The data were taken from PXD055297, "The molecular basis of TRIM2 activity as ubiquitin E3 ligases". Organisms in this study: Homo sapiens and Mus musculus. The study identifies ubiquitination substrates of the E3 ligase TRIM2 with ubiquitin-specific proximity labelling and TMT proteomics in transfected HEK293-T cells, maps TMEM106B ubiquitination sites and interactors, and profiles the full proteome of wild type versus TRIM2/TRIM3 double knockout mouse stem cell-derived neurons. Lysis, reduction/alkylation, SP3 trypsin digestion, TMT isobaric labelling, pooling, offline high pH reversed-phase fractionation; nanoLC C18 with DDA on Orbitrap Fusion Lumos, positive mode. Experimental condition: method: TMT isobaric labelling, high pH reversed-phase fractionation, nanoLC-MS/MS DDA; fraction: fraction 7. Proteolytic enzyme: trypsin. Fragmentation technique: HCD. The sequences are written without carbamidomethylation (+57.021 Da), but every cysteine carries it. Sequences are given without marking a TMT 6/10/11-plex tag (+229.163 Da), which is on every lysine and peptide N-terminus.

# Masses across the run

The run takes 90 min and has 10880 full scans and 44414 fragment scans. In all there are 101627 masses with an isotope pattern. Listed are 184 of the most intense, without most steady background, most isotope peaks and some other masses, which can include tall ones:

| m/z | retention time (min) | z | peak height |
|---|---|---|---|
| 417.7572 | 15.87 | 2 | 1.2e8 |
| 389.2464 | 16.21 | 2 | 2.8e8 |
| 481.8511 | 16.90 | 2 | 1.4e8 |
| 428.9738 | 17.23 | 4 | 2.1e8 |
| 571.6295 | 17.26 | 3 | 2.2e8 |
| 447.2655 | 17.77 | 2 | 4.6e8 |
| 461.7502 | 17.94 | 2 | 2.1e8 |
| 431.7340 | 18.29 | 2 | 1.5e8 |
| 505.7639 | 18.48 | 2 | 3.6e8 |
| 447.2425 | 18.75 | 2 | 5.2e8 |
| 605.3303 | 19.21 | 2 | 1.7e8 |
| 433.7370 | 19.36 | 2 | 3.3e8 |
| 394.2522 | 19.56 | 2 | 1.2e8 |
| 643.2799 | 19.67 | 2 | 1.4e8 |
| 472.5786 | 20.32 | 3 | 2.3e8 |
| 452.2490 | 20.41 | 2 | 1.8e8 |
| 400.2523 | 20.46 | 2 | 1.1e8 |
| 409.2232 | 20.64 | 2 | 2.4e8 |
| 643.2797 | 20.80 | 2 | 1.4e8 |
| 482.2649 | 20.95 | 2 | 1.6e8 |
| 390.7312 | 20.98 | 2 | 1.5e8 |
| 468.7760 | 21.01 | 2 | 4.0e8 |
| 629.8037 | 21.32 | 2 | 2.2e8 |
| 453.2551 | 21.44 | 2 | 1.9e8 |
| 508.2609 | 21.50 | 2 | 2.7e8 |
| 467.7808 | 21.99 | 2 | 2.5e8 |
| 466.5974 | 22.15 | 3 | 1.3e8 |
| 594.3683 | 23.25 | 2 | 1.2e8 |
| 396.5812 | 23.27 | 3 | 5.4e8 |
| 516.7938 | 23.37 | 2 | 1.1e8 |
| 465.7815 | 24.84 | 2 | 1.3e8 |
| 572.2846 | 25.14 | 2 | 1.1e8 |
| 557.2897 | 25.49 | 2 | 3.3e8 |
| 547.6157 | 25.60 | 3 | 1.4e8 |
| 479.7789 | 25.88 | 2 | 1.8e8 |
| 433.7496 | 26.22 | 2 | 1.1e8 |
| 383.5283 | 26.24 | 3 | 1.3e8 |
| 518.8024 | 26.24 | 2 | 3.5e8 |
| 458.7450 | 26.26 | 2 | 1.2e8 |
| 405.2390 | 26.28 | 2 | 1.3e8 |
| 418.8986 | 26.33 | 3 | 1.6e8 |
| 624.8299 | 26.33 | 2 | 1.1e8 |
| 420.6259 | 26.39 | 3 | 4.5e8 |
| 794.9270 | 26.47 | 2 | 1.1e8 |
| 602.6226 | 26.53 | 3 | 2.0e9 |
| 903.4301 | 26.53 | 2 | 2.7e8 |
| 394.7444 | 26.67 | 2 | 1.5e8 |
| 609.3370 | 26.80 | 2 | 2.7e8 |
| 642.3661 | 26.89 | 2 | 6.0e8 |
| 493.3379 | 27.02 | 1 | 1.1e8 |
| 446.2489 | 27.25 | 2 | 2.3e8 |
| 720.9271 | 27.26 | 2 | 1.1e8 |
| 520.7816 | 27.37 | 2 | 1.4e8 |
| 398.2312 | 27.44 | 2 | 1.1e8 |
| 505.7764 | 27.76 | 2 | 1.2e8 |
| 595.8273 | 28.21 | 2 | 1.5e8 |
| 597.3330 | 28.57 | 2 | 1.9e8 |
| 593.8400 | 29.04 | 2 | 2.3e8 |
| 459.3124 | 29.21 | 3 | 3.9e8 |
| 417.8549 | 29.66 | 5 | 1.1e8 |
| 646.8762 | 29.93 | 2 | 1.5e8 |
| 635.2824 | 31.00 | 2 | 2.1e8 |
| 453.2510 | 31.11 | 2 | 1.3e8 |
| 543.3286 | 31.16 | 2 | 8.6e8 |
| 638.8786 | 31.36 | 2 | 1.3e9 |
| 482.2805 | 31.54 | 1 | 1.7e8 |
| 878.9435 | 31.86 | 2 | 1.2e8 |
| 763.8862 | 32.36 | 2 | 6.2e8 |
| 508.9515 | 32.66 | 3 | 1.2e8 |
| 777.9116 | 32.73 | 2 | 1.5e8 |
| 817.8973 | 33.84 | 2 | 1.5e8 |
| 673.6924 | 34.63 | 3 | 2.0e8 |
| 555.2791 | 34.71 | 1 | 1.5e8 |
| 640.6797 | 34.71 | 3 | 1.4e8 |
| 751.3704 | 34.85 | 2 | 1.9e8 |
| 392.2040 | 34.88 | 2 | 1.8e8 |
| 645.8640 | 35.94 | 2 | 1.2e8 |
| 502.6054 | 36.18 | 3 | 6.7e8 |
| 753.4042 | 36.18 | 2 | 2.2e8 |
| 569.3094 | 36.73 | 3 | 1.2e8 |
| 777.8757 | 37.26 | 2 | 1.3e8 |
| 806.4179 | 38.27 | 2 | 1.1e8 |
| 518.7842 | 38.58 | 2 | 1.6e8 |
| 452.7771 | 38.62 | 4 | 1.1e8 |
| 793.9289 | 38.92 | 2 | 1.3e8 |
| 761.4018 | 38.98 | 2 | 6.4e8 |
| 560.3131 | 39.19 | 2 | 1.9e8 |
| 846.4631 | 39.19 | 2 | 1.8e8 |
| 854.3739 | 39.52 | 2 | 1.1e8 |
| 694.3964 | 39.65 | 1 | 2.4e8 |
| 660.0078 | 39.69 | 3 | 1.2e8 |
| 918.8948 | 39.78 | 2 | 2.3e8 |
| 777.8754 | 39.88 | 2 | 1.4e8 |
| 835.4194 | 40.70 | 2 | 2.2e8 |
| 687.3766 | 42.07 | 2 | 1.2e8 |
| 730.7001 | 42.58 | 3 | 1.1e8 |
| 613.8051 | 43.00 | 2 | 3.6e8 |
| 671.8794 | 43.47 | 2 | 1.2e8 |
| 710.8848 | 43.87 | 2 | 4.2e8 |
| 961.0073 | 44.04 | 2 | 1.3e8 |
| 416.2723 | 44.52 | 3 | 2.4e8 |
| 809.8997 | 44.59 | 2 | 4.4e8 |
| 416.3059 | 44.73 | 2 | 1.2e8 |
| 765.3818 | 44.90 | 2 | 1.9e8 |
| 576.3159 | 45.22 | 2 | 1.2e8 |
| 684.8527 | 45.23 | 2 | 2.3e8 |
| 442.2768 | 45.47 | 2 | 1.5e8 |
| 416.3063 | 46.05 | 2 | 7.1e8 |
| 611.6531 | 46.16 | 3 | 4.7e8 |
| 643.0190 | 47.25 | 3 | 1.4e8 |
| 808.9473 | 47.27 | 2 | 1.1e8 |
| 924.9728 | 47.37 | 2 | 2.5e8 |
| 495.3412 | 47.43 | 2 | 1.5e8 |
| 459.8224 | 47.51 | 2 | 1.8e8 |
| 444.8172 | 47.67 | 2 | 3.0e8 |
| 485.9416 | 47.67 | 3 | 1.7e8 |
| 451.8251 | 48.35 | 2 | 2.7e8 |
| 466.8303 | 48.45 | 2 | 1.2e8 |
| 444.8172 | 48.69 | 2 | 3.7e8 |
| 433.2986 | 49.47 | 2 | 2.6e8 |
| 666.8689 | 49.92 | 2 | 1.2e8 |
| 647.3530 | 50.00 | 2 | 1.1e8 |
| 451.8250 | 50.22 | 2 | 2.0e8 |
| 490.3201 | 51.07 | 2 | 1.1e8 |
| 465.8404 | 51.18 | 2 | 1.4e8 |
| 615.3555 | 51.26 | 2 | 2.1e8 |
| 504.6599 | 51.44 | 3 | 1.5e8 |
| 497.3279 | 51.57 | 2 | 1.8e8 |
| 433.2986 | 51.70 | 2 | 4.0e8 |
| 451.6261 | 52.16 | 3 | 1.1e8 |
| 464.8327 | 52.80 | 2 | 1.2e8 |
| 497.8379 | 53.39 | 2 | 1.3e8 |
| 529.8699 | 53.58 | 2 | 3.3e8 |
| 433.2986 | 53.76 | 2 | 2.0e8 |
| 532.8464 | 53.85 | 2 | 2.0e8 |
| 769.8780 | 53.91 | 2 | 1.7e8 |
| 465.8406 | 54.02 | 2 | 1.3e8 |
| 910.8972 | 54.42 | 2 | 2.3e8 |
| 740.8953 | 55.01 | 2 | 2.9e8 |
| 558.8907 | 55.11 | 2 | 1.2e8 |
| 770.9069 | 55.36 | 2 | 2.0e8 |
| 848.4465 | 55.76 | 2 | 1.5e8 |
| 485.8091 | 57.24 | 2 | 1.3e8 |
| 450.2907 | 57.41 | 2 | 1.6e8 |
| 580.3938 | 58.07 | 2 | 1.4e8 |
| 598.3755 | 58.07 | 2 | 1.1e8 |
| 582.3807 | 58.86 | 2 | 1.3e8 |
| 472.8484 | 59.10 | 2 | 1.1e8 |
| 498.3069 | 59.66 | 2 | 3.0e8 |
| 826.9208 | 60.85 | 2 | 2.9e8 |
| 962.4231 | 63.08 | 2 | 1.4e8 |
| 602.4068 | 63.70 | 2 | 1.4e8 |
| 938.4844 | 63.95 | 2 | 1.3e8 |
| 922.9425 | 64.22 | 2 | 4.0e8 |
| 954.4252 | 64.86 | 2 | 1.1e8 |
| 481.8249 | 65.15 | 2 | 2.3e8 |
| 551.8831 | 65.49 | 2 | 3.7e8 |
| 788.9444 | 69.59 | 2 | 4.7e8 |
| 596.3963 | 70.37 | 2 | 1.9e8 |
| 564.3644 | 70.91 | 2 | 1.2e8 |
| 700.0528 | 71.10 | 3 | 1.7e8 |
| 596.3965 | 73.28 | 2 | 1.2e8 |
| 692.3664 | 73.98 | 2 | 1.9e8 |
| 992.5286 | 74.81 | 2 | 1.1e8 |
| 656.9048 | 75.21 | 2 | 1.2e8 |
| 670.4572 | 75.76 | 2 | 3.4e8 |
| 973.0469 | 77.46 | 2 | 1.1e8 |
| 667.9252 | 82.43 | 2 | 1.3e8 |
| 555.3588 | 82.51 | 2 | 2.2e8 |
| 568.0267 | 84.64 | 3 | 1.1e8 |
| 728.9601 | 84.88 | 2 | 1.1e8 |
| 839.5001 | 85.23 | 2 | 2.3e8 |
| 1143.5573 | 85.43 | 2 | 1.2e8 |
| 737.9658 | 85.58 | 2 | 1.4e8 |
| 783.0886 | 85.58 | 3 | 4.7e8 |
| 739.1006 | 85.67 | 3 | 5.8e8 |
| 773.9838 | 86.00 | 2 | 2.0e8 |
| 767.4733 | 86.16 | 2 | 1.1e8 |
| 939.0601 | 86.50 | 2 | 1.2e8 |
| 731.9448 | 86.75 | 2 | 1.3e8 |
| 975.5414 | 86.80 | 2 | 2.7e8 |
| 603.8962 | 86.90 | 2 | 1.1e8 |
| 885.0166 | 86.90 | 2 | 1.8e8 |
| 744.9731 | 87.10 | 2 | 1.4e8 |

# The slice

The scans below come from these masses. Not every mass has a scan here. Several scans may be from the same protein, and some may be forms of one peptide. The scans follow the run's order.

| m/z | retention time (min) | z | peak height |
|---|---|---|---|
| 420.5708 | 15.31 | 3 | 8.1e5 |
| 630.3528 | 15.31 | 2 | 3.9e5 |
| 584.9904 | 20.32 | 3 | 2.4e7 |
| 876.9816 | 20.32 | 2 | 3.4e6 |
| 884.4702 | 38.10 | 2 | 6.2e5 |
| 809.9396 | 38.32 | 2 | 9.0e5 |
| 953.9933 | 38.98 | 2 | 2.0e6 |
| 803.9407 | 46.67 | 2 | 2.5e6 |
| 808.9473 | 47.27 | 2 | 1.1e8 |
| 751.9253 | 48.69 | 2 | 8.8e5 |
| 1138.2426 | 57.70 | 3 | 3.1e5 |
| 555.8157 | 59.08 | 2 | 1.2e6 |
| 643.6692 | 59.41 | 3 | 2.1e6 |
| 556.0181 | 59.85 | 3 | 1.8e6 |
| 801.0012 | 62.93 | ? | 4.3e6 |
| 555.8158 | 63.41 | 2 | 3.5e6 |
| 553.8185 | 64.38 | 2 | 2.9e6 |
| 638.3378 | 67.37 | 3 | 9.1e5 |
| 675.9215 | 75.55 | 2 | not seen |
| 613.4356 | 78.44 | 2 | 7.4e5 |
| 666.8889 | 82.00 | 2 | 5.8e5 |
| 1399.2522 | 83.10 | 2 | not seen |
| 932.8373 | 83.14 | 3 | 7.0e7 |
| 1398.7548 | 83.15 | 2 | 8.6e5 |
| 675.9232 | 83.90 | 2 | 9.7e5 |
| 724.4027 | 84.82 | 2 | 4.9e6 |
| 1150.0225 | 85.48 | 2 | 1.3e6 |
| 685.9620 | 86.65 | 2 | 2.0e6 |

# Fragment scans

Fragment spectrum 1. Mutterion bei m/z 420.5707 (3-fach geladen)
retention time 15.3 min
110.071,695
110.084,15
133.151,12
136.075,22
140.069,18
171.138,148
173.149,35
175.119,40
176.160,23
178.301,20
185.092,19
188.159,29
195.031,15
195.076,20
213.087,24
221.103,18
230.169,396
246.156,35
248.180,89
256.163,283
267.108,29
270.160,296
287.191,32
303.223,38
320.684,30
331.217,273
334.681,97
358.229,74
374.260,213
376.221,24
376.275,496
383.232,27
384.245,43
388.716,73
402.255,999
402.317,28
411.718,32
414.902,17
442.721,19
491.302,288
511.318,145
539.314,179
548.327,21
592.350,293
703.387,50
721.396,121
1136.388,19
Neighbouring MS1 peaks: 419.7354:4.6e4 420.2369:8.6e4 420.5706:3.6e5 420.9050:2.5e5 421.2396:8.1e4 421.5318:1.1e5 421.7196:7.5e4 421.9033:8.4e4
Likeliest peptide: TAHETDK
Posterior probability: 99%
Labelled peaks:
m/z 376.275: y1
m/z 491.302: y2
m/z 246.156: y2²⁺
m/z 592.350: y3
m/z 721.396: y4
m/z 331.217: b1
m/z 402.255: b2
m/z 539.314: b3
m/z 270.160: b3²⁺
m/z 334.681: b4²⁺
m/z 442.721: b6²⁺
m/z 703.387: y4-H2O
m/z 384.245: b2-H2O
m/z 303.223: a1
m/z 374.260: a2
m/z 511.318: a3
m/z 267.108: internal HE
m/z 110.071: imm H
m/z 230.169: intact tag

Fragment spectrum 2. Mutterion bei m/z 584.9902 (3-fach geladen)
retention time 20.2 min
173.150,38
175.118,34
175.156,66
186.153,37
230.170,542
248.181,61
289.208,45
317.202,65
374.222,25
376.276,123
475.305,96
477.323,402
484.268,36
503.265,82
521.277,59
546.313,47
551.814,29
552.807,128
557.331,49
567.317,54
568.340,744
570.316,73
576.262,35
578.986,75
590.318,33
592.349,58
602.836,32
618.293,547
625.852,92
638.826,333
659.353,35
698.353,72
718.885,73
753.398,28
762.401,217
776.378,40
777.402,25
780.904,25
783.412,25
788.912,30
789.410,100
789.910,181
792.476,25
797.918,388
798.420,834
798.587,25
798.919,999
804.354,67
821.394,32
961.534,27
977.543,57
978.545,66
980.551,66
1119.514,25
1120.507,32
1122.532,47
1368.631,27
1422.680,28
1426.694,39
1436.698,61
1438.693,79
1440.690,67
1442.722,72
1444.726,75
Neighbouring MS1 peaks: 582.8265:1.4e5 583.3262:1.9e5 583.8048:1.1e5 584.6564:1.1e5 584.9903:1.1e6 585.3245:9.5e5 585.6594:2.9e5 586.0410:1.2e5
Likeliest peptide: SGEDGEKDTK
Posterior probability: 99%
Labelled peaks:
m/z 376.276: y1
m/z 477.323: y2
m/z 592.349: y3
m/z 475.305: y4²⁺
m/z 568.340: y6²⁺
m/z 625.852: y7²⁺
m/z 718.885: y9²⁺
m/z 317.202: b1
m/z 374.222: b2
m/z 503.265: b3
m/z 618.293: b4
m/z 804.354: b6
m/z 638.826: b8²⁺
m/z 289.208: a1
m/z 578.986: prec-H2O³⁺
m/z 659.353: internal DGEK
m/z 230.170: intact tag

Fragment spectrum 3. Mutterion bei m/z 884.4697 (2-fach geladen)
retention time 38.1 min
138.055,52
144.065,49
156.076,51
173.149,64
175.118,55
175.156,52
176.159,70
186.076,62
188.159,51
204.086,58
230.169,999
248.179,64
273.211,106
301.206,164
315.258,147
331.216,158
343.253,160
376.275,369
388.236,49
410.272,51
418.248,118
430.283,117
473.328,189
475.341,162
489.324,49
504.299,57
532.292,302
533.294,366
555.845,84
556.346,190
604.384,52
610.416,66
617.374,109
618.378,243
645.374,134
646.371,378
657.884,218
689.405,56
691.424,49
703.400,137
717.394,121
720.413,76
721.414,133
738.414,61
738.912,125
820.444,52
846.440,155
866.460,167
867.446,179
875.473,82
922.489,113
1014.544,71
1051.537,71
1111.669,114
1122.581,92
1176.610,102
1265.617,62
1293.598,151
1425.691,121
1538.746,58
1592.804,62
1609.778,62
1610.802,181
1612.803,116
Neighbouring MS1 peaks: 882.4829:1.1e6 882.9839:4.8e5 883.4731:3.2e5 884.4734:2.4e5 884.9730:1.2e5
Likeliest peptide: LSSEAESGSSEVK
Posterior probability: 99%
Labelled peaks:
m/z 376.275: y1
m/z 475.341: y2
m/z 604.384: y3
m/z 691.424: y4
m/z 922.489: y7
m/z 1051.537: y8
m/z 1122.581: y9
m/z 1425.691: y12
m/z 343.253: b1
m/z 430.283: b2
m/z 646.371: b4
m/z 717.394: b5
m/z 846.440: b6
m/z 1293.598: b11
m/z 315.258: a1
m/z 489.324: a3
m/z 689.405: a5
m/z 875.473: prec-H2O²⁺
m/z 230.169: intact tag

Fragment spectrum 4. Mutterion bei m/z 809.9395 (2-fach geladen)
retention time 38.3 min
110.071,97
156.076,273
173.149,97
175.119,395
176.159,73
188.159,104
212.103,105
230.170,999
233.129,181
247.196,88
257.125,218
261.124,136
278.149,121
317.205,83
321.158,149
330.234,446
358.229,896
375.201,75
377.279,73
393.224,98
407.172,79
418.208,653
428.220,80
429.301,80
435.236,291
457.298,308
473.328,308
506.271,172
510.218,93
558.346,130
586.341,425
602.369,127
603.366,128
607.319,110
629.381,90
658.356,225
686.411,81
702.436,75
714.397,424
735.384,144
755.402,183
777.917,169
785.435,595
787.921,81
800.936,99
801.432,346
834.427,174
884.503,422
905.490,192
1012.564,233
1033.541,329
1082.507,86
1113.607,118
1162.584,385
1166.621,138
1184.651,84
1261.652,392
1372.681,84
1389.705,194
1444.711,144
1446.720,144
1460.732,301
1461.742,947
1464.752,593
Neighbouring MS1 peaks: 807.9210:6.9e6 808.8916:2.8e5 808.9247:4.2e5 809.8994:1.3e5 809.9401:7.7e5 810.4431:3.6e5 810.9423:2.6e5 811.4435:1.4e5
Likeliest peptide: QVEQAVQTAPYR
Posterior probability: 99%
Labelled peaks:
m/z 175.119: y1
m/z 435.236: y3
m/z 506.271: y4
m/z 607.319: y5
m/z 735.384: y6
m/z 905.490: y8
m/z 1033.541: y9
m/z 1162.584: y10
m/z 1261.652: y11
m/z 358.229: b1
m/z 457.298: b2
m/z 586.341: b3
m/z 714.397: b4
m/z 785.435: b5
m/z 884.503: b6
m/z 1012.564: b7
m/z 1113.607: b8
m/z 1184.651: b9
m/z 321.158: y2-NH3
m/z 418.208: y3-NH3
m/z 330.234: a1
m/z 429.301: a2
m/z 558.346: a3
m/z 800.936: prec-H2O²⁺
m/z 801.432: prec-NH3²⁺
m/z 233.129: internal PY-CO
m/z 261.124: internal PY
m/z 230.170: intact tag

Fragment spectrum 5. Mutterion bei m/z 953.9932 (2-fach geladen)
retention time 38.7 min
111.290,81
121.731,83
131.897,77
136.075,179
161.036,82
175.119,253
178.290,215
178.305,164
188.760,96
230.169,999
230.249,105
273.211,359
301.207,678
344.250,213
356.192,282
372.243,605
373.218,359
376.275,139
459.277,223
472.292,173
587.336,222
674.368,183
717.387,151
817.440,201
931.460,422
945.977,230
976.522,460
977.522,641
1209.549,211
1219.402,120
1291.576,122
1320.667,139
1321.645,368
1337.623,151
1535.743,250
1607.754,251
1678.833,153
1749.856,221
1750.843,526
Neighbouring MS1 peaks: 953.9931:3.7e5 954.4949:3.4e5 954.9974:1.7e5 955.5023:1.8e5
Likeliest peptide: AASQSAADYNQVVPTR
Posterior probability: 99%
Labelled peaks:
m/z 175.119: y1
m/z 373.218: y3
m/z 472.292: y4
m/z 976.522: y8
m/z 1320.667: y12
m/z 1535.743: y14
m/z 301.207: b1
m/z 372.243: b2
m/z 459.277: b3
m/z 587.336: b4
m/z 674.368: b5
m/z 931.460: b8
m/z 356.192: y3-NH3
m/z 273.211: a1
m/z 344.250: a2
m/z 136.075: imm Y
m/z 230.169: intact tag

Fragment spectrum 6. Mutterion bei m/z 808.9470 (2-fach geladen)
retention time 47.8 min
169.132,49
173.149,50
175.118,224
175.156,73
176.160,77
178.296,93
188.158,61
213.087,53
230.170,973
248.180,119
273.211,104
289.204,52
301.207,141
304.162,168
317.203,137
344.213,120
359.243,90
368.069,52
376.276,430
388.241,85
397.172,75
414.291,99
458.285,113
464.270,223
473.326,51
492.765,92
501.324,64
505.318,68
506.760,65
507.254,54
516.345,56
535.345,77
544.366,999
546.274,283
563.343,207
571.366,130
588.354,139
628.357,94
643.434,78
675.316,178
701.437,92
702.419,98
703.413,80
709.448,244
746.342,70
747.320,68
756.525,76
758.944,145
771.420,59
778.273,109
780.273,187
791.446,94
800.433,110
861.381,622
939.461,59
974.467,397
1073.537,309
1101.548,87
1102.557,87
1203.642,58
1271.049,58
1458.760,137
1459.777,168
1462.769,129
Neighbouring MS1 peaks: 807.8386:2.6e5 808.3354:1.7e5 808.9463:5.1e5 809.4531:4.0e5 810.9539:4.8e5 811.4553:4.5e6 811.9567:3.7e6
Likeliest peptide: NSDEADLVPAK
Posterior probability: 99%
Labelled peaks:
m/z 376.276: y1
m/z 544.366: y3
m/z 643.434: y4
m/z 756.525: y5
m/z 344.213: b1
m/z 546.274: b3
m/z 675.316: b4
m/z 746.342: b5
m/z 861.381: b6
m/z 974.467: b7
m/z 1073.537: b8
m/z 800.433: prec-NH3²⁺
m/z 230.170: intact tag

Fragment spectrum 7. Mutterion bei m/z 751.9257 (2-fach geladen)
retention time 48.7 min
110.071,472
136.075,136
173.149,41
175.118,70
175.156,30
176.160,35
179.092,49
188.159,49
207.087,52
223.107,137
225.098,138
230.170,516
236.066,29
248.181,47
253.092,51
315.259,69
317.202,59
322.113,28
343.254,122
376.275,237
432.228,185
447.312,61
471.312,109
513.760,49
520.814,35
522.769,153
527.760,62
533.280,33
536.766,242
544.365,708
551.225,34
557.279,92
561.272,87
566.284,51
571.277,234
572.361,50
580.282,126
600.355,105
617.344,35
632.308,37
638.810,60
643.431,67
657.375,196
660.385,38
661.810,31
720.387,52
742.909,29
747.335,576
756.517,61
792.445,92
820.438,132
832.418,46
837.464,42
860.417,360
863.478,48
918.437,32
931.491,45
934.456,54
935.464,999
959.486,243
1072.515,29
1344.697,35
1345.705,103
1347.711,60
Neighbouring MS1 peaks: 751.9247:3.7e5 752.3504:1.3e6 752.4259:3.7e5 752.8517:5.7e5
Relative to scan 6, the neutral mass is about 114.04 Da lighter. Recurring here: scan 6's y1, y3, y4 and y5. Shifted by that mass: scan 6's b3 to 432.228 (b2 here), b4 to 561.272 (b3 here), b5 to 632.308 (b4 here), b6 to 747.335 (b5 here), b7 to 860.417 (b6 here).
Likeliest peptide: SDEADLVPAK
Posterior probability: 99%
Labelled peaks:
m/z 376.275: y1
m/z 447.312: y2
m/z 544.365: y3
m/z 643.431: y4
m/z 756.517: y5
m/z 317.202: b1
m/z 432.228: b2
m/z 561.272: b3
m/z 632.308: b4
m/z 747.335: b5
m/z 860.417: b6
m/z 959.486: b7
m/z 533.280: a3
m/z 832.418: a6
m/z 931.491: a7
m/z 230.170: intact tag

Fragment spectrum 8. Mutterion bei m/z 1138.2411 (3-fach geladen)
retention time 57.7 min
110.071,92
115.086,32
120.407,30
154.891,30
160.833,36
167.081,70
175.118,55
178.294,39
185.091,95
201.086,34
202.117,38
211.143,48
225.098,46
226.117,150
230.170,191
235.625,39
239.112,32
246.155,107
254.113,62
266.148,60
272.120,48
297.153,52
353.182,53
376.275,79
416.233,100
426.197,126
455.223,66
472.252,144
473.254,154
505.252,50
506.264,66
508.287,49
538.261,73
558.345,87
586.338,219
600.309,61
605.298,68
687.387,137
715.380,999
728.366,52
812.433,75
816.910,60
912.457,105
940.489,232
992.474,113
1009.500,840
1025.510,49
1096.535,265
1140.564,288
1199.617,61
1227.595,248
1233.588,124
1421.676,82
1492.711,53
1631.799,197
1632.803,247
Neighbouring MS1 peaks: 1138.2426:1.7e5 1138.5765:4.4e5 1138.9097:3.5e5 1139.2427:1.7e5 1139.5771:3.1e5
Likeliest peptide: GEGLEPQAESPSVLGTPISTHSPPSQQPEAR
Posterior probability: 99%
Labelled peaks:
m/z 175.118: y1
m/z 246.155: y2
m/z 472.252: y4
m/z 600.309: y5
m/z 728.366: y6
m/z 912.457: y8
m/z 1009.500: y9
m/z 505.252: y9²⁺
m/z 1096.535: y10
m/z 1233.588: y11
m/z 1421.676: y13
m/z 1631.799: y15
m/z 416.233: b2
m/z 473.254: b3
m/z 586.338: b4
m/z 715.380: b5
m/z 812.433: b6
m/z 940.489: b7
m/z 1140.564: b9
m/z 1227.595: b10
m/z 455.223: y4-NH3
m/z 992.474: y9-NH3
m/z 558.345: a4
m/z 687.387: a5
m/z 167.081: internal SP-H2O
m/z 185.091: internal SP
m/z 201.086: internal AE
m/z 211.143: internal PI
m/z 225.098: internal HS
m/z 226.117: internal PQ
m/z 239.112: internal TH
m/z 297.153: internal PQA
m/z 426.197: internal EPQA
m/z 538.261: internal PPSQQ
m/z 110.071: imm H
m/z 230.170: intact tag
m/z 1632.803: y15 13C

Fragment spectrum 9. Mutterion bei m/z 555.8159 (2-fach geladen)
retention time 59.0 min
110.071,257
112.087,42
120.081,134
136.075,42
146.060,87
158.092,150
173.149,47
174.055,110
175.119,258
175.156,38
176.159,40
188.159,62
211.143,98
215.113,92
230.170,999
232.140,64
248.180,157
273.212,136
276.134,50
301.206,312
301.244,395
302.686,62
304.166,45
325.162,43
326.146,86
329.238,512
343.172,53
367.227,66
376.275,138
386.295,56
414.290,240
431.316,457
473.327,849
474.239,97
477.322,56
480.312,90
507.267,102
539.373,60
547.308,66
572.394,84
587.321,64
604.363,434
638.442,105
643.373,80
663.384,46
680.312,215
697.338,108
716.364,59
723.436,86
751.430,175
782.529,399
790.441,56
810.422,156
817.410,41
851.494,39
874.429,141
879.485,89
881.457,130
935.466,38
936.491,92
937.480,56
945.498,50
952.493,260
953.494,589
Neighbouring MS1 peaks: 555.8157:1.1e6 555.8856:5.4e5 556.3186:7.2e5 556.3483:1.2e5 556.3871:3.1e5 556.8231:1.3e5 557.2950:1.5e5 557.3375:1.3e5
Likeliest peptide: ALW(kyn)FQGR
Posterior probability: 90%
Labelled peaks:
m/z 175.119: y1
m/z 232.140: y2
m/z 507.267: y4
m/z 697.338: y5
m/z 810.422: y6
m/z 301.206: b1
m/z 414.290: b2
m/z 604.363: b3
m/z 751.430: b4
m/z 879.485: b5
m/z 158.092: y1-NH3
m/z 215.113: y2-NH3
m/z 343.172: y3-NH3
m/z 680.312: y5-NH3
m/z 273.212: a1
m/z 386.295: a2
m/z 723.436: a4
m/z 851.494: a5
m/z 112.087: imm R-NH3
m/z 120.081: imm F
m/z 230.170: intact tag

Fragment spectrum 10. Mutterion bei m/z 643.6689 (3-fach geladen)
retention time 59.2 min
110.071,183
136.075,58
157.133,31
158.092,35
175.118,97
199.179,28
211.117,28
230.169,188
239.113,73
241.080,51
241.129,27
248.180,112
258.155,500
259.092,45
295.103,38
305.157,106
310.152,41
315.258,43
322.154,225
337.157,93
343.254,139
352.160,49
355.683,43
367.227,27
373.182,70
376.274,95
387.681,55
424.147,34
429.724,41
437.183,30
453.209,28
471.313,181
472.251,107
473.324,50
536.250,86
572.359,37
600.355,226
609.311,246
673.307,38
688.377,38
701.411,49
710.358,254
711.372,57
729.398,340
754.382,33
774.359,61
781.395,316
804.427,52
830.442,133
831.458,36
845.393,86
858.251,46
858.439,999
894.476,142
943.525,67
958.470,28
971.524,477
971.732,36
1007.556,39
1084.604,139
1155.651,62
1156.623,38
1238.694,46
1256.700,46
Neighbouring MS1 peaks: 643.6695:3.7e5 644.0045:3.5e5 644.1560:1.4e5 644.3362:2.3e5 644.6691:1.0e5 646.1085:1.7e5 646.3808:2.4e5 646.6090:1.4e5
Likeliest peptide: LQEEELLATHVDM(ox)R
Posterior probability: 99%
Labelled peaks:
m/z 175.118: y1
m/z 322.154: y2
m/z 437.183: y3
m/z 536.250: y4
m/z 673.307: y5
m/z 337.157: y5²⁺
m/z 774.359: y6
m/z 387.681: y6²⁺
m/z 845.393: y7
m/z 958.470: y8
m/z 343.254: b1
m/z 471.313: b2
m/z 600.355: b3
m/z 729.398: b4
m/z 858.439: b5
m/z 971.524: b6
m/z 1084.604: b7
m/z 1155.651: b8
m/z 1256.700: b9
m/z 804.427: b12²⁺
m/z 158.092: y1-NH3
m/z 258.155: y2-CH4SO
m/z 373.182: y3-CH4SO
m/z 472.251: y4-CH4SO
m/z 609.311: y5-CH4SO
m/z 305.157: y5-CH4SO²⁺
m/z 710.358: y6-CH4SO
m/z 355.683: y6-CH4SO²⁺
m/z 781.395: y7-CH4SO
m/z 894.476: y8-CH4SO
m/z 1007.556: y9-CH4SO
m/z 1238.694: b9-H2O
m/z 688.377: b10-H2O²⁺
m/z 315.258: a1
m/z 572.359: a3
m/z 830.442: a5
m/z 943.525: a6
m/z 211.117: internal TH-CO
m/z 239.113: internal TH
m/z 241.080: internal EE-H2O
m/z 259.092: internal EE
m/z 310.152: internal ATH
m/z 352.160: internal HVD
m/z 453.209: internal THVD
m/z 110.071: imm H
m/z 230.169: intact tag

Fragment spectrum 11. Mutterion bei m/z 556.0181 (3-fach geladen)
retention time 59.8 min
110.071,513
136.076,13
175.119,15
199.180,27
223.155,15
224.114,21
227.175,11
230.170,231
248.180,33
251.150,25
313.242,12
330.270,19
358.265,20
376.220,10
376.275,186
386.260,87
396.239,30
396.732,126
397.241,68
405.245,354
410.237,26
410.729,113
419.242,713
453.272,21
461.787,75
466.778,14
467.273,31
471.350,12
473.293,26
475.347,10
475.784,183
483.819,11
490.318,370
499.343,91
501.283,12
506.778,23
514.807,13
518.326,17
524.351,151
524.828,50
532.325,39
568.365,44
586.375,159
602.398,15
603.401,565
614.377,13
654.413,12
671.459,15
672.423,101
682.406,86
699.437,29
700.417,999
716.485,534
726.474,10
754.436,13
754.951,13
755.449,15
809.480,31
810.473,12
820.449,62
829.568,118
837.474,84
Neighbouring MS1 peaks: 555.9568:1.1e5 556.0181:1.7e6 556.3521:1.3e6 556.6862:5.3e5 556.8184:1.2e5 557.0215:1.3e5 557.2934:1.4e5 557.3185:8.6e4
Likeliest peptide: GVISNHLILNK
Posterior probability: 99%
Labelled peaks:
m/z 376.275: y1
m/z 490.318: y2
m/z 603.401: y3
m/z 716.485: y4
m/z 829.568: y5
m/z 483.819: y6²⁺
m/z 386.260: b2
m/z 499.343: b3
m/z 586.375: b4
m/z 700.417: b5
m/z 837.474: b6
m/z 419.242: b6²⁺
m/z 475.784: b7²⁺
m/z 532.325: b8²⁺
m/z 473.293: y2-NH3
m/z 568.365: b4-H2O
m/z 682.406: b5-H2O
m/z 820.449: b6-NH3
m/z 410.237: b6-H2O²⁺
m/z 410.729: b6-NH3²⁺
m/z 466.778: b7-H2O²⁺
m/z 467.273: b7-NH3²⁺
m/z 358.265: a2
m/z 471.350: a3
m/z 672.423: a5
m/z 809.480: a6
m/z 199.180: internal LI-CO
m/z 223.155: internal HL-CO
m/z 227.175: internal LI
m/z 251.150: internal HL
m/z 110.071: imm H
m/z 230.170: intact tag

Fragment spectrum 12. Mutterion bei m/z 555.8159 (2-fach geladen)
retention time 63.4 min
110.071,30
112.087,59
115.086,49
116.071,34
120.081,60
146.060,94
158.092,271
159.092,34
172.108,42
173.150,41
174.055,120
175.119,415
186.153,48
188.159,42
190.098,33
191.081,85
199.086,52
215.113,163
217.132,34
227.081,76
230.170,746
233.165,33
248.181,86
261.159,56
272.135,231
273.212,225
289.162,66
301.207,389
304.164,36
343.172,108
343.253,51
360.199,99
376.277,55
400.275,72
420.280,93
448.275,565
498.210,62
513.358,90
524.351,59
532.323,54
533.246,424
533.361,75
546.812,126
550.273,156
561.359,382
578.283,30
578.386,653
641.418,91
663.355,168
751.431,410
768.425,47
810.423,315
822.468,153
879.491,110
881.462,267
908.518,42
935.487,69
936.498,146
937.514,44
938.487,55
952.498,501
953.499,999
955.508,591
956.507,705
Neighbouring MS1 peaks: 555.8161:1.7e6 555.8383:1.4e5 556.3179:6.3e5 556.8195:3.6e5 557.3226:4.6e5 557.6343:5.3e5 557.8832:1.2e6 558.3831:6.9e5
Likeliest peptide: ALFW(kyn)QGR
Posterior probability: 70%
Other candidates: anything else [30%]
Labelled peaks:
m/z 175.119: y1
m/z 360.199: y3
m/z 550.273: y4
m/z 810.423: y6
m/z 301.207: b1
m/z 561.359: b3
m/z 751.431: b4
m/z 879.491: b5
m/z 158.092: y1-NH3
m/z 215.113: y2-NH3
m/z 343.172: y3-NH3
m/z 533.246: y4-NH3
m/z 273.212: a1
m/z 533.361: a3
m/z 546.812: prec-H2O²⁺
m/z 112.087: imm R-NH3
m/z 120.081: imm F
m/z 159.092: imm W
m/z 230.170: intact tag

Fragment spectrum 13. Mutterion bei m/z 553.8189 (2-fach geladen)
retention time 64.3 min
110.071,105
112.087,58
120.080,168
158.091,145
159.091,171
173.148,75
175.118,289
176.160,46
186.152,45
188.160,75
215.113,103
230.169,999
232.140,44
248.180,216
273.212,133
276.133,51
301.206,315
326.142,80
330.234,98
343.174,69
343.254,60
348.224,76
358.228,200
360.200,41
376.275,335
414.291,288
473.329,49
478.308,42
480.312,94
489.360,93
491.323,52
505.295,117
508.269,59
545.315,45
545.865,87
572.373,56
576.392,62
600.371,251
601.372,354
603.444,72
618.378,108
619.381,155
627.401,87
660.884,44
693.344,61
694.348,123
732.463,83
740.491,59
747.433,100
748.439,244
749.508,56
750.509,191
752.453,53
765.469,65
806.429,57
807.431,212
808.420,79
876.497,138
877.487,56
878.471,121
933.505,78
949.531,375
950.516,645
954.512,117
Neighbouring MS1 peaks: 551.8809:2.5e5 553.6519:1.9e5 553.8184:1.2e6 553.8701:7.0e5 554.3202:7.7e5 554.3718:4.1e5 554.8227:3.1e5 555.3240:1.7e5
Relative to scan 9, the neutral mass is about 3.99 Da lighter. Recurring here: that scan's b1, b2, y1 and y2. Shifted by that mass: scan 9's b3 to 600.371, b4 to 747.433, y5 to 693.344, y6 to 806.429.
Likeliest peptide: ALWFQGR
Posterior probability: 98%
Labelled peaks:
m/z 175.118: y1
m/z 232.140: y2
m/z 360.200: y3
m/z 693.344: y5
m/z 806.429: y6
m/z 301.206: b1
m/z 414.291: b2
m/z 600.371: b3
m/z 747.433: b4
m/z 158.091: y1-NH3
m/z 215.113: y2-NH3
m/z 343.174: y3-NH3
m/z 273.212: a1
m/z 572.373: a3
m/z 112.087: imm R-NH3
m/z 120.080: imm F
m/z 159.091: imm W
m/z 230.169: intact tag

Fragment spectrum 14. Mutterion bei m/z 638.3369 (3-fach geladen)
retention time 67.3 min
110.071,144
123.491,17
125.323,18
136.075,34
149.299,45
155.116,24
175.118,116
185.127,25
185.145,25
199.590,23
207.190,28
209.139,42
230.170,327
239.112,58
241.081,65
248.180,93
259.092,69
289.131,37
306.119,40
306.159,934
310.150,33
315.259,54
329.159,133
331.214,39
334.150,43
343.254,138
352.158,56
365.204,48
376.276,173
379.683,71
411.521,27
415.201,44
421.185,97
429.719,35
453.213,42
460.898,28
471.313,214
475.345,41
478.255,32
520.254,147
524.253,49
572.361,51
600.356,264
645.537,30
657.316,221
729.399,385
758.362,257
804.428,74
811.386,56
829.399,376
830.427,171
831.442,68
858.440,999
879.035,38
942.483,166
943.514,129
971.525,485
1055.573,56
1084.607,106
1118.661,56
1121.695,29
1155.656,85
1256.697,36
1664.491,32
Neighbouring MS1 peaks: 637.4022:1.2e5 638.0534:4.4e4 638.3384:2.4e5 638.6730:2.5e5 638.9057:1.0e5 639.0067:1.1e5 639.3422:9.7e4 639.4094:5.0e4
Compared with scan 10, the neutral mass is about 16.00 Da lighter. The peaks in common include that scan's b4, b5, b6, b7, b8, b9, b12²⁺ and y1. Moved by the same mass, divided by the ion's charge: that scan's y2 to 306.159, y3 to 421.185, y4 to 520.254, y5 to 657.316, y5²⁺ to 329.159.
Likeliest peptide: LQEEELLATHVDMR
Posterior probability: 99%
Labelled peaks:
m/z 175.118: y1
m/z 306.159: y2
m/z 421.185: y3
m/z 520.254: y4
m/z 657.316: y5
m/z 329.159: y5²⁺
m/z 758.362: y6
m/z 379.683: y6²⁺
m/z 829.399: y7
m/z 415.201: y7²⁺
m/z 942.483: y8
m/z 1055.573: y9
m/z 524.253: y13³⁺
m/z 343.254: b1
m/z 471.313: b2
m/z 600.356: b3
m/z 729.399: b4
m/z 858.440: b5
m/z 971.525: b6
m/z 1084.607: b7
m/z 1155.656: b8
m/z 1256.697: b9
m/z 804.428: b12²⁺
m/z 289.131: y2-NH3
m/z 811.386: y7-H2O
m/z 315.259: a1
m/z 572.361: a3
m/z 185.127: internal LA
m/z 239.112: internal TH
m/z 241.081: internal EE-H2O
m/z 259.092: internal EE
m/z 310.150: internal ATH
m/z 453.213: internal THVD
m/z 110.071: imm H
m/z 230.170: intact tag

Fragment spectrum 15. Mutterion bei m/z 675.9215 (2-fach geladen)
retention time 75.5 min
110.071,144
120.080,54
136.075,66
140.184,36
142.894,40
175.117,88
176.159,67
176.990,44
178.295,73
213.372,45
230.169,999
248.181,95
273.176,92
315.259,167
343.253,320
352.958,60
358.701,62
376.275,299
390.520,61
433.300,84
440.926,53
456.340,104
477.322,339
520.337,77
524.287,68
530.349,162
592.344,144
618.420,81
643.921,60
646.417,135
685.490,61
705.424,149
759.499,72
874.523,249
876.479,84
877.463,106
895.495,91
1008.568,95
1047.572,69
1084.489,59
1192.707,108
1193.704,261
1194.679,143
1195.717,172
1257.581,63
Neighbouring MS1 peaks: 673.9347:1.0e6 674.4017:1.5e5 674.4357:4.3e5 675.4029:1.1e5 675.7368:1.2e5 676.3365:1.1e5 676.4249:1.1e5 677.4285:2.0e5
Likeliest peptide: LLW(kyn)IDTK
Posterior probability: 90%
Labelled peaks:
m/z 376.275: y1
m/z 477.322: y2
m/z 592.344: y3
m/z 705.424: y4
m/z 895.495: y5
m/z 343.253: b1
m/z 456.340: b2
m/z 646.417: b3
m/z 759.499: b4
m/z 874.523: b5
m/z 315.259: a1
m/z 618.420: a3
m/z 230.169: intact tag

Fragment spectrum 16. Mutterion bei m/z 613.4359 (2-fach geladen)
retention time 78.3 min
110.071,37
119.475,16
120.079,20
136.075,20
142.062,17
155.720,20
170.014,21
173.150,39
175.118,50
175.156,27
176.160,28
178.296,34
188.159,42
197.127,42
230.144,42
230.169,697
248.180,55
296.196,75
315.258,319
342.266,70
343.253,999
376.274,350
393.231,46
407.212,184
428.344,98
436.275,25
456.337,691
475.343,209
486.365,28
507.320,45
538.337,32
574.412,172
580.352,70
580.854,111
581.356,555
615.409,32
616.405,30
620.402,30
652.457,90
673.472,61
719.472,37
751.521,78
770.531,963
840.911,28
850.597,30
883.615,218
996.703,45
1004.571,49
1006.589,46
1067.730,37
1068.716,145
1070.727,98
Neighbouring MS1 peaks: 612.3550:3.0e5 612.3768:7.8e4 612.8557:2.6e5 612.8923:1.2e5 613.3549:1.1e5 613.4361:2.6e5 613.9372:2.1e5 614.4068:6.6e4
Likeliest peptide: LLPVVVK
Posterior probability: 75%
Other candidates: IIPVVVK [25%]
Mass alone cannot separate the I and L versions.
Labelled peaks, assuming the first:
m/z 376.274: y1
m/z 475.343: y2
m/z 574.412: y3
m/z 673.472: y4
m/z 770.531: y5
m/z 883.615: y6
m/z 343.253: b1
m/z 456.337: b2
m/z 652.457: b4
m/z 751.521: b5
m/z 850.597: b6
m/z 315.258: a1
m/z 428.344: a2
m/z 197.127: internal PV
m/z 296.196: internal PVV
m/z 230.169: intact tag

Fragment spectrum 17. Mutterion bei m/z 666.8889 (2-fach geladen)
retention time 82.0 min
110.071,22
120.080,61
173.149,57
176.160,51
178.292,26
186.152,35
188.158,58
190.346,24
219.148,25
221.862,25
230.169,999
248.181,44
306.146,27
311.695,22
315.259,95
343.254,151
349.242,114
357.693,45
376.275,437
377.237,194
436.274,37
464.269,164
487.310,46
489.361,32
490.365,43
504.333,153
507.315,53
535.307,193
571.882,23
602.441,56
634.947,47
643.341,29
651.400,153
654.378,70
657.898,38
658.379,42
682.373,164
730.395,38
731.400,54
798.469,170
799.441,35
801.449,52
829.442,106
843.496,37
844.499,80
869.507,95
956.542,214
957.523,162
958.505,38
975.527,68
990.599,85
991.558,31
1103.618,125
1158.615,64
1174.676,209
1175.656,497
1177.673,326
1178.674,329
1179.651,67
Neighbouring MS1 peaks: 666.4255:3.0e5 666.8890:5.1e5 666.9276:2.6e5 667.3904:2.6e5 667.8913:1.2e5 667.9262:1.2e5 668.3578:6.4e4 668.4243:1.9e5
Likeliest peptide: FSAFFQK
Posterior probability: 99%
Labelled peaks:
m/z 376.275: y1
m/z 504.333: y2
m/z 651.400: y3
m/z 798.469: y4
m/z 869.507: y5
m/z 956.542: y6
m/z 377.237: b1
m/z 464.269: b2
m/z 535.307: b3
m/z 682.373: b4
m/z 829.442: b5
m/z 487.310: y2-NH3
m/z 349.242: a1
m/z 436.274: a2
m/z 507.315: a3
m/z 654.378: a4
m/z 801.449: a5
m/z 658.379: prec-NH3²⁺
m/z 306.146: internal SAF
m/z 120.080: imm F
m/z 230.169: intact tag

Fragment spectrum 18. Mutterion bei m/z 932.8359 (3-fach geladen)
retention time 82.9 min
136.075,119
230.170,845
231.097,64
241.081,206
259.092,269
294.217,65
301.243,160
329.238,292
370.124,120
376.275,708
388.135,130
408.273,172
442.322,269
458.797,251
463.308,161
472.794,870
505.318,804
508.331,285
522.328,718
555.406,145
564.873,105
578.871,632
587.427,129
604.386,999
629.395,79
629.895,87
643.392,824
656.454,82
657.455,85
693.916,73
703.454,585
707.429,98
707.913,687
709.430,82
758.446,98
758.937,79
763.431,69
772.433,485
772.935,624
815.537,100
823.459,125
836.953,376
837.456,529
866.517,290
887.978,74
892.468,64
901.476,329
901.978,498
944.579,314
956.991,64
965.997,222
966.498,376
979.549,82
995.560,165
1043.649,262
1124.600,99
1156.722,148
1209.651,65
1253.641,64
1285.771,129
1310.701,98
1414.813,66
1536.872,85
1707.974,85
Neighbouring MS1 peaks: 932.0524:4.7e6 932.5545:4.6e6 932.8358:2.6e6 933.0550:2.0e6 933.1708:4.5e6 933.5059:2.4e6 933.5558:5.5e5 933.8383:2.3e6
Likeliest peptide: KVEEVLEEEEEEYVVEK
Posterior probability: 99%
Labelled peaks:
m/z 376.275: y1
m/z 505.318: y2
m/z 604.386: y3
m/z 703.454: y4
m/z 866.517: y5
m/z 995.560: y6
m/z 1124.600: y7
m/z 1253.641: y8
m/z 587.427: b1
m/z 294.217: b1²⁺
m/z 815.537: b3
m/z 408.273: b3²⁺
m/z 944.579: b4
m/z 472.794: b4²⁺
m/z 1043.649: b5
m/z 522.328: b5²⁺
m/z 578.871: b6²⁺
m/z 1285.771: b7
m/z 643.392: b7²⁺
m/z 1414.813: b8
m/z 707.913: b8²⁺
m/z 772.433: b9²⁺
m/z 836.953: b10²⁺
m/z 901.476: b11²⁺
m/z 965.997: b12²⁺
m/z 763.431: b9-H2O²⁺
m/z 892.468: b11-H2O²⁺
m/z 956.991: b12-H2O²⁺
m/z 231.097: internal EE-CO
m/z 241.081: internal EE-H2O
m/z 259.092: internal EE
m/z 370.124: internal EEE-H2O
m/z 388.135: internal EEE
m/z 136.075: imm Y
m/z 230.170: intact tag
m/z 772.935: b9²⁺ 13C
m/z 837.456: b10²⁺ 13C
m/z 901.978: b11²⁺ 13C
m/z 966.498: b12²⁺ 13C

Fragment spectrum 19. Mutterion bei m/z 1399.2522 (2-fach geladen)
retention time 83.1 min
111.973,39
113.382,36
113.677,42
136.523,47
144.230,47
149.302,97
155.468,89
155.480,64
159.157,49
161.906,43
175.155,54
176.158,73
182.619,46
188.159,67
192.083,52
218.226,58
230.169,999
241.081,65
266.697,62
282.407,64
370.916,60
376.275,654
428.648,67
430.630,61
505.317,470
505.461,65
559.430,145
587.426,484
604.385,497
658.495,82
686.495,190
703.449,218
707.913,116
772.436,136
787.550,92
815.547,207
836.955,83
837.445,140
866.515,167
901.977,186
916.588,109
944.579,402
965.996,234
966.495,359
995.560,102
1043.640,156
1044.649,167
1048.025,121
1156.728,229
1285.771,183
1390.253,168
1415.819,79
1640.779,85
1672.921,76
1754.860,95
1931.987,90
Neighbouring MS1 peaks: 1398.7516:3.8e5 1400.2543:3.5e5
Likeliest peptide: KVEEVLEEEEEEYVVEK isolated at M+1
Posterior probability: 99%
Labelled peaks:
m/z 376.275: y1
m/z 505.317: y2
m/z 604.385: y3
m/z 703.449: y4
m/z 866.515: y5
m/z 995.560: y6
m/z 1640.779: y11
m/z 587.426: b1
m/z 686.495: b2
m/z 815.547: b3
m/z 944.579: b4
m/z 1043.640: b5
m/z 1156.728: b6
m/z 1285.771: b7
m/z 707.913: b8²⁺
m/z 772.436: b9²⁺
m/z 1672.921: b10
m/z 836.955: b10²⁺
m/z 965.996: b12²⁺
m/z 559.430: a1
m/z 658.495: a2
m/z 787.550: a3
m/z 916.588: a4
m/z 1390.253: prec-NH3²⁺
m/z 230.169: intact tag
m/z 966.495: b12²⁺ 13C
m/z 1044.649: b5 13C

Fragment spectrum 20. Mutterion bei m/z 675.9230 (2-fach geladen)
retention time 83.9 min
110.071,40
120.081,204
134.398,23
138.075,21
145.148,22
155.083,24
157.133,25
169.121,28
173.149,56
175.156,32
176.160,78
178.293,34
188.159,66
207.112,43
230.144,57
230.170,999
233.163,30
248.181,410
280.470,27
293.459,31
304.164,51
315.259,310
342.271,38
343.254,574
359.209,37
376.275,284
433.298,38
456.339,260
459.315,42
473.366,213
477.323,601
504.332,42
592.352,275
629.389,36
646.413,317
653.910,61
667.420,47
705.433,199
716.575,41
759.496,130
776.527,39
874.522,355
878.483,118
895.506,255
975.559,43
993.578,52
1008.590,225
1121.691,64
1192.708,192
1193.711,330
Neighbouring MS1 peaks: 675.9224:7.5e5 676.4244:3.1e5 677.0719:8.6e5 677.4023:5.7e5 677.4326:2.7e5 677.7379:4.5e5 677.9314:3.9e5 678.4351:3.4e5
Same precursor as scan 15, but 8 min later. The peaks in common include scan 15's b3, b4, b5, y1, y2, y3, y4 and y5.
Likeliest peptide: LLW(kyn)IDTK
Posterior probability: 90%
Labelled peaks:
m/z 376.275: y1
m/z 477.323: y2
m/z 592.352: y3
m/z 705.433: y4
m/z 895.506: y5
m/z 1008.590: y6
m/z 343.254: b1
m/z 456.339: b2
m/z 646.413: b3
m/z 759.496: b4
m/z 874.522: b5
m/z 459.315: y2-H2O
m/z 878.483: y5-NH3
m/z 315.259: a1
m/z 304.164: internal LW(kyn)
m/z 230.170: intact tag

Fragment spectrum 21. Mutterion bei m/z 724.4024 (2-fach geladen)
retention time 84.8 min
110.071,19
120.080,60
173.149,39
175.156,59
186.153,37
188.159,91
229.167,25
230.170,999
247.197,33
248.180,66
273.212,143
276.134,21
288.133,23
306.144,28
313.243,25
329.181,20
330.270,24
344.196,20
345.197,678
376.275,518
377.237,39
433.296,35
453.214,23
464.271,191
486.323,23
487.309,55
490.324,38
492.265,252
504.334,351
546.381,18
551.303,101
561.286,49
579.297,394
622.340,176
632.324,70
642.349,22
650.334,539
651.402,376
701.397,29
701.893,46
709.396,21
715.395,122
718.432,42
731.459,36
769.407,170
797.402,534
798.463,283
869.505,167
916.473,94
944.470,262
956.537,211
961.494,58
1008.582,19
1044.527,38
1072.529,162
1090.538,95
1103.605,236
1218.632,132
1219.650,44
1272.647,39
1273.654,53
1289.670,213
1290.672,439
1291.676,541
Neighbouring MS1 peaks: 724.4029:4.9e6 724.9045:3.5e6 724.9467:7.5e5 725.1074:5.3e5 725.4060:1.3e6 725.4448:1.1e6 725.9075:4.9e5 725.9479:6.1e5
Compared with scan 17, this peptide measures about 115.03 Da heavier. The peaks in common include that scan's y1, y2, y3, y4, y5 and y6. Shifted by that mass: that scan's b1 to 492.265 (b2 here), b2 to 579.297 (b3 here), b3 to 650.334 (b4 here), b4 to 797.402 (b5 here), b5 to 944.470 (b6 here).
Likeliest peptide: DFSAFFQK
Posterior probability: 99%
Labelled peaks:
m/z 376.275: y1
m/z 504.334: y2
m/z 651.402: y3
m/z 798.463: y4
m/z 869.505: y5
m/z 956.537: y6
m/z 1103.605: y7
m/z 345.197: b1
m/z 492.265: b2
m/z 579.297: b3
m/z 650.334: b4
m/z 797.402: b5
m/z 944.470: b6
m/z 1072.529: b7
m/z 486.323: y2-H2O
m/z 487.309: y2-NH3
m/z 561.286: b3-H2O
m/z 632.324: b4-H2O
m/z 464.271: a2
m/z 551.303: a3
m/z 622.340: a4
m/z 769.407: a5
m/z 916.473: a6
m/z 1044.527: a7
m/z 715.395: prec-H2O²⁺
m/z 276.134: internal FQ
m/z 288.133: internal FSA-H2O
m/z 306.144: internal FSA
m/z 453.214: internal FSAF
m/z 120.080: imm F
m/z 230.170: intact tag

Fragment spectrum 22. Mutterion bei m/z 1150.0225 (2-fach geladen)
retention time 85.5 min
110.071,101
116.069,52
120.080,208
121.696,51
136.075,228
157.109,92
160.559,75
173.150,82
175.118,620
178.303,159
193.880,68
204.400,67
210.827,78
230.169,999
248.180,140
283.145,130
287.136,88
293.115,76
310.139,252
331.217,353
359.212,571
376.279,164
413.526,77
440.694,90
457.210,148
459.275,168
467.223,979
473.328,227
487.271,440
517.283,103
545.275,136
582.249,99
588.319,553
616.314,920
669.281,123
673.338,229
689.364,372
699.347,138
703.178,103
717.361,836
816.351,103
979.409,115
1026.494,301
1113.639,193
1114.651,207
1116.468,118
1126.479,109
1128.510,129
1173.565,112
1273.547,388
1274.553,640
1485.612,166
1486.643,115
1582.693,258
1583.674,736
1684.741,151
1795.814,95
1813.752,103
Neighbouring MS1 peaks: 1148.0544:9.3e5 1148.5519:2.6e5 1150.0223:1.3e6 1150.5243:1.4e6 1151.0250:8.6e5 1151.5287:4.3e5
Likeliest peptide: EQETPPDFFYFSDYER
Posterior probability: 99%
Labelled peaks:
m/z 175.118: y1
m/z 467.223: y3
m/z 582.249: y4
m/z 669.281: y5
m/z 816.351: y6
m/z 979.409: y7
m/z 1126.479: y8
m/z 1273.547: y9
m/z 1485.612: y11
m/z 1582.693: y12
m/z 359.212: b1
m/z 487.271: b2
m/z 616.314: b3
m/z 717.361: b4
m/z 1026.494: b7
m/z 1173.565: b8
m/z 157.109: y1-H2O
m/z 287.136: y2-NH3
m/z 699.347: b4-H2O
m/z 331.217: a1
m/z 459.275: a2
m/z 588.319: a3
m/z 689.364: a4
m/z 293.115: internal YE
m/z 310.139: internal PPD
m/z 457.210: internal PPDF
m/z 120.080: imm F
m/z 136.075: imm Y
m/z 230.169: intact tag

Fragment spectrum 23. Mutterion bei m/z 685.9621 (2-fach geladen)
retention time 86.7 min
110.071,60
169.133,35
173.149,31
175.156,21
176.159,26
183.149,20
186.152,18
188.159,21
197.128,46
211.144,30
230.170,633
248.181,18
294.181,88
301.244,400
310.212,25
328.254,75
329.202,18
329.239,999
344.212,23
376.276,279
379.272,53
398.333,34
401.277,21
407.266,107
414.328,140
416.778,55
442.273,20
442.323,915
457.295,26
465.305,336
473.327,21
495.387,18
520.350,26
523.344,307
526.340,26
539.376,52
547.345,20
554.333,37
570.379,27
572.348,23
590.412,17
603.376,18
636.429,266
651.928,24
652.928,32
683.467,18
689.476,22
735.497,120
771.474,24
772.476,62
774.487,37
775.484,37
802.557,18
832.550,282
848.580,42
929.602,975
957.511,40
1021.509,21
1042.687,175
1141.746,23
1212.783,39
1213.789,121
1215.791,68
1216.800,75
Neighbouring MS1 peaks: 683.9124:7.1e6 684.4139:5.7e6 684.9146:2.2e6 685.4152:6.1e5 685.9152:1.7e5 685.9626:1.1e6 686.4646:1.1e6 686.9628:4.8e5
Likeliest peptide: VLPPVIFK
Posterior probability: 99%
Labelled peaks:
m/z 376.276: y1
m/z 523.344: y2
m/z 832.550: y5
m/z 416.778: y5²⁺
m/z 929.602: y6
m/z 465.305: y6²⁺
m/z 1042.687: y7
m/z 329.239: b1
m/z 442.323: b2
m/z 539.376: b3
m/z 636.429: b4
m/z 735.497: b5
m/z 848.580: b6
m/z 301.244: a1
m/z 414.328: a2
m/z 169.133: internal PV-CO
m/z 183.149: internal LP-CO
m/z 197.128: internal PV
m/z 211.144: internal LP
m/z 294.181: internal PPV
m/z 310.212: internal PVI
m/z 407.266: internal LPPV
m/z 554.333: internal PPVIF
m/z 230.170: intact tag

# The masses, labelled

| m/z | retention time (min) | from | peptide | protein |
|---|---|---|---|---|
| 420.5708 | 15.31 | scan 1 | TAHETDK | Cbx1 |
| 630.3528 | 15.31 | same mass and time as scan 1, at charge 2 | TAHETDK | Cbx1 |
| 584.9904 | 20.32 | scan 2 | SGEDGEKDTK | Matr3 |
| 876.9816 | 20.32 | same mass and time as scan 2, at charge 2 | SGEDGEKDTK | Matr3 |
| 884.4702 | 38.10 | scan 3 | LSSEAESGSSEVK | Mrps22 |
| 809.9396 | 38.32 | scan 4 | QVEQAVQTAPYR | Bsn |
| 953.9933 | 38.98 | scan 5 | AASQSAADYNQVVPTR | Arhgap21 |
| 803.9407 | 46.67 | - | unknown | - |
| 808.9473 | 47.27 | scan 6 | NSDEADLVPAK | Cbx1 |
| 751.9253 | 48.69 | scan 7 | SDEADLVPAK | Cbx1 |
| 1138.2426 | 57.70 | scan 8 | GEGLEPQAESPSVLGTPISTHSPPSQQPEAR | Arhgap21 |
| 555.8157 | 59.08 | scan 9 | ALW(kyn)FQGR | Matr3 |
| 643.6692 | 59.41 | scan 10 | LQEEELLATHVDM(ox)R | Ccdc50 |
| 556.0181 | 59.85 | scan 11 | GVISNHLILNK | Matr3 |
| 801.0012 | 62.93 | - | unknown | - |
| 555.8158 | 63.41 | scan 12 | ALFW(kyn)QGR (uncertain) | - |
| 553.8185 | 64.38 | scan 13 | ALWFQGR | Matr3 |
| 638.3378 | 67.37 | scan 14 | LQEEELLATHVDMR | Ccdc50 |
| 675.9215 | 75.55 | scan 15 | LLW(kyn)IDTK | Letm1 (or a close relative) |
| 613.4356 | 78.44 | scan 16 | LLPVVVK (I or L uncertain) | Letm1 (or a close relative) |
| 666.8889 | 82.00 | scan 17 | FSAFFQK | Letm1 |
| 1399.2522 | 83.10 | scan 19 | KVEEVLEEEEEEYVVEK isolated at M+1 | Cbx1 |
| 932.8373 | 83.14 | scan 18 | KVEEVLEEEEEEYVVEK | Cbx1 |
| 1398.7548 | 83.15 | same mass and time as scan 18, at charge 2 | KVEEVLEEEEEEYVVEK | Cbx1 |
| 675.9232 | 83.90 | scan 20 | LLW(kyn)IDTK | Letm1 (or a close relative) |
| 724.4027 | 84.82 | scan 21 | DFSAFFQK | Letm1 |
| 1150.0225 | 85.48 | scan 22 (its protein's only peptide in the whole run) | EQETPPDFFYFSDYER | Fam20c (rests on one peptide) |
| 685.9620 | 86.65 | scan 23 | VLPPVIFK | Mrps22 |

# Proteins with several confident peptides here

- Scans 1, 6, 7, 18 and 19: 4 peptides of Chromobox protein homolog 1 (Cbx1, P83917). These scans cover residues 9-25, 73-79 and 140-150 of its 185 residues.
- Scans 2, 9, 11 and 13: 3 peptides of Matrin-3 (Matr3, Q8K310). These scans cover residues 423-433, 556-562 and 630-639 of its 846 residues.
- Scans 3 and 23: 2 peptides of Small ribosomal subunit protein mS22 (Mrps22, Q9CXW2). These scans cover residues 53-65 and 203-210 of its 359 residues.
- Scans 5 and 8: 2 peptides of Rho GTPase-activating protein 21 (Arhgap21, Q6DFV3). These scans cover residues 412-427 and 1855-1885 of its 1945 residues.
- Scans 15, 16, 17, 20 and 21: 4 peptides of Mitochondrial proton/calcium exchanger protein (Letm1, Q9Z2I0). These scans cover residues 169-175, 223-229 and 284-291 of its 738 residues. 2 of the peptides could also come from a close relative.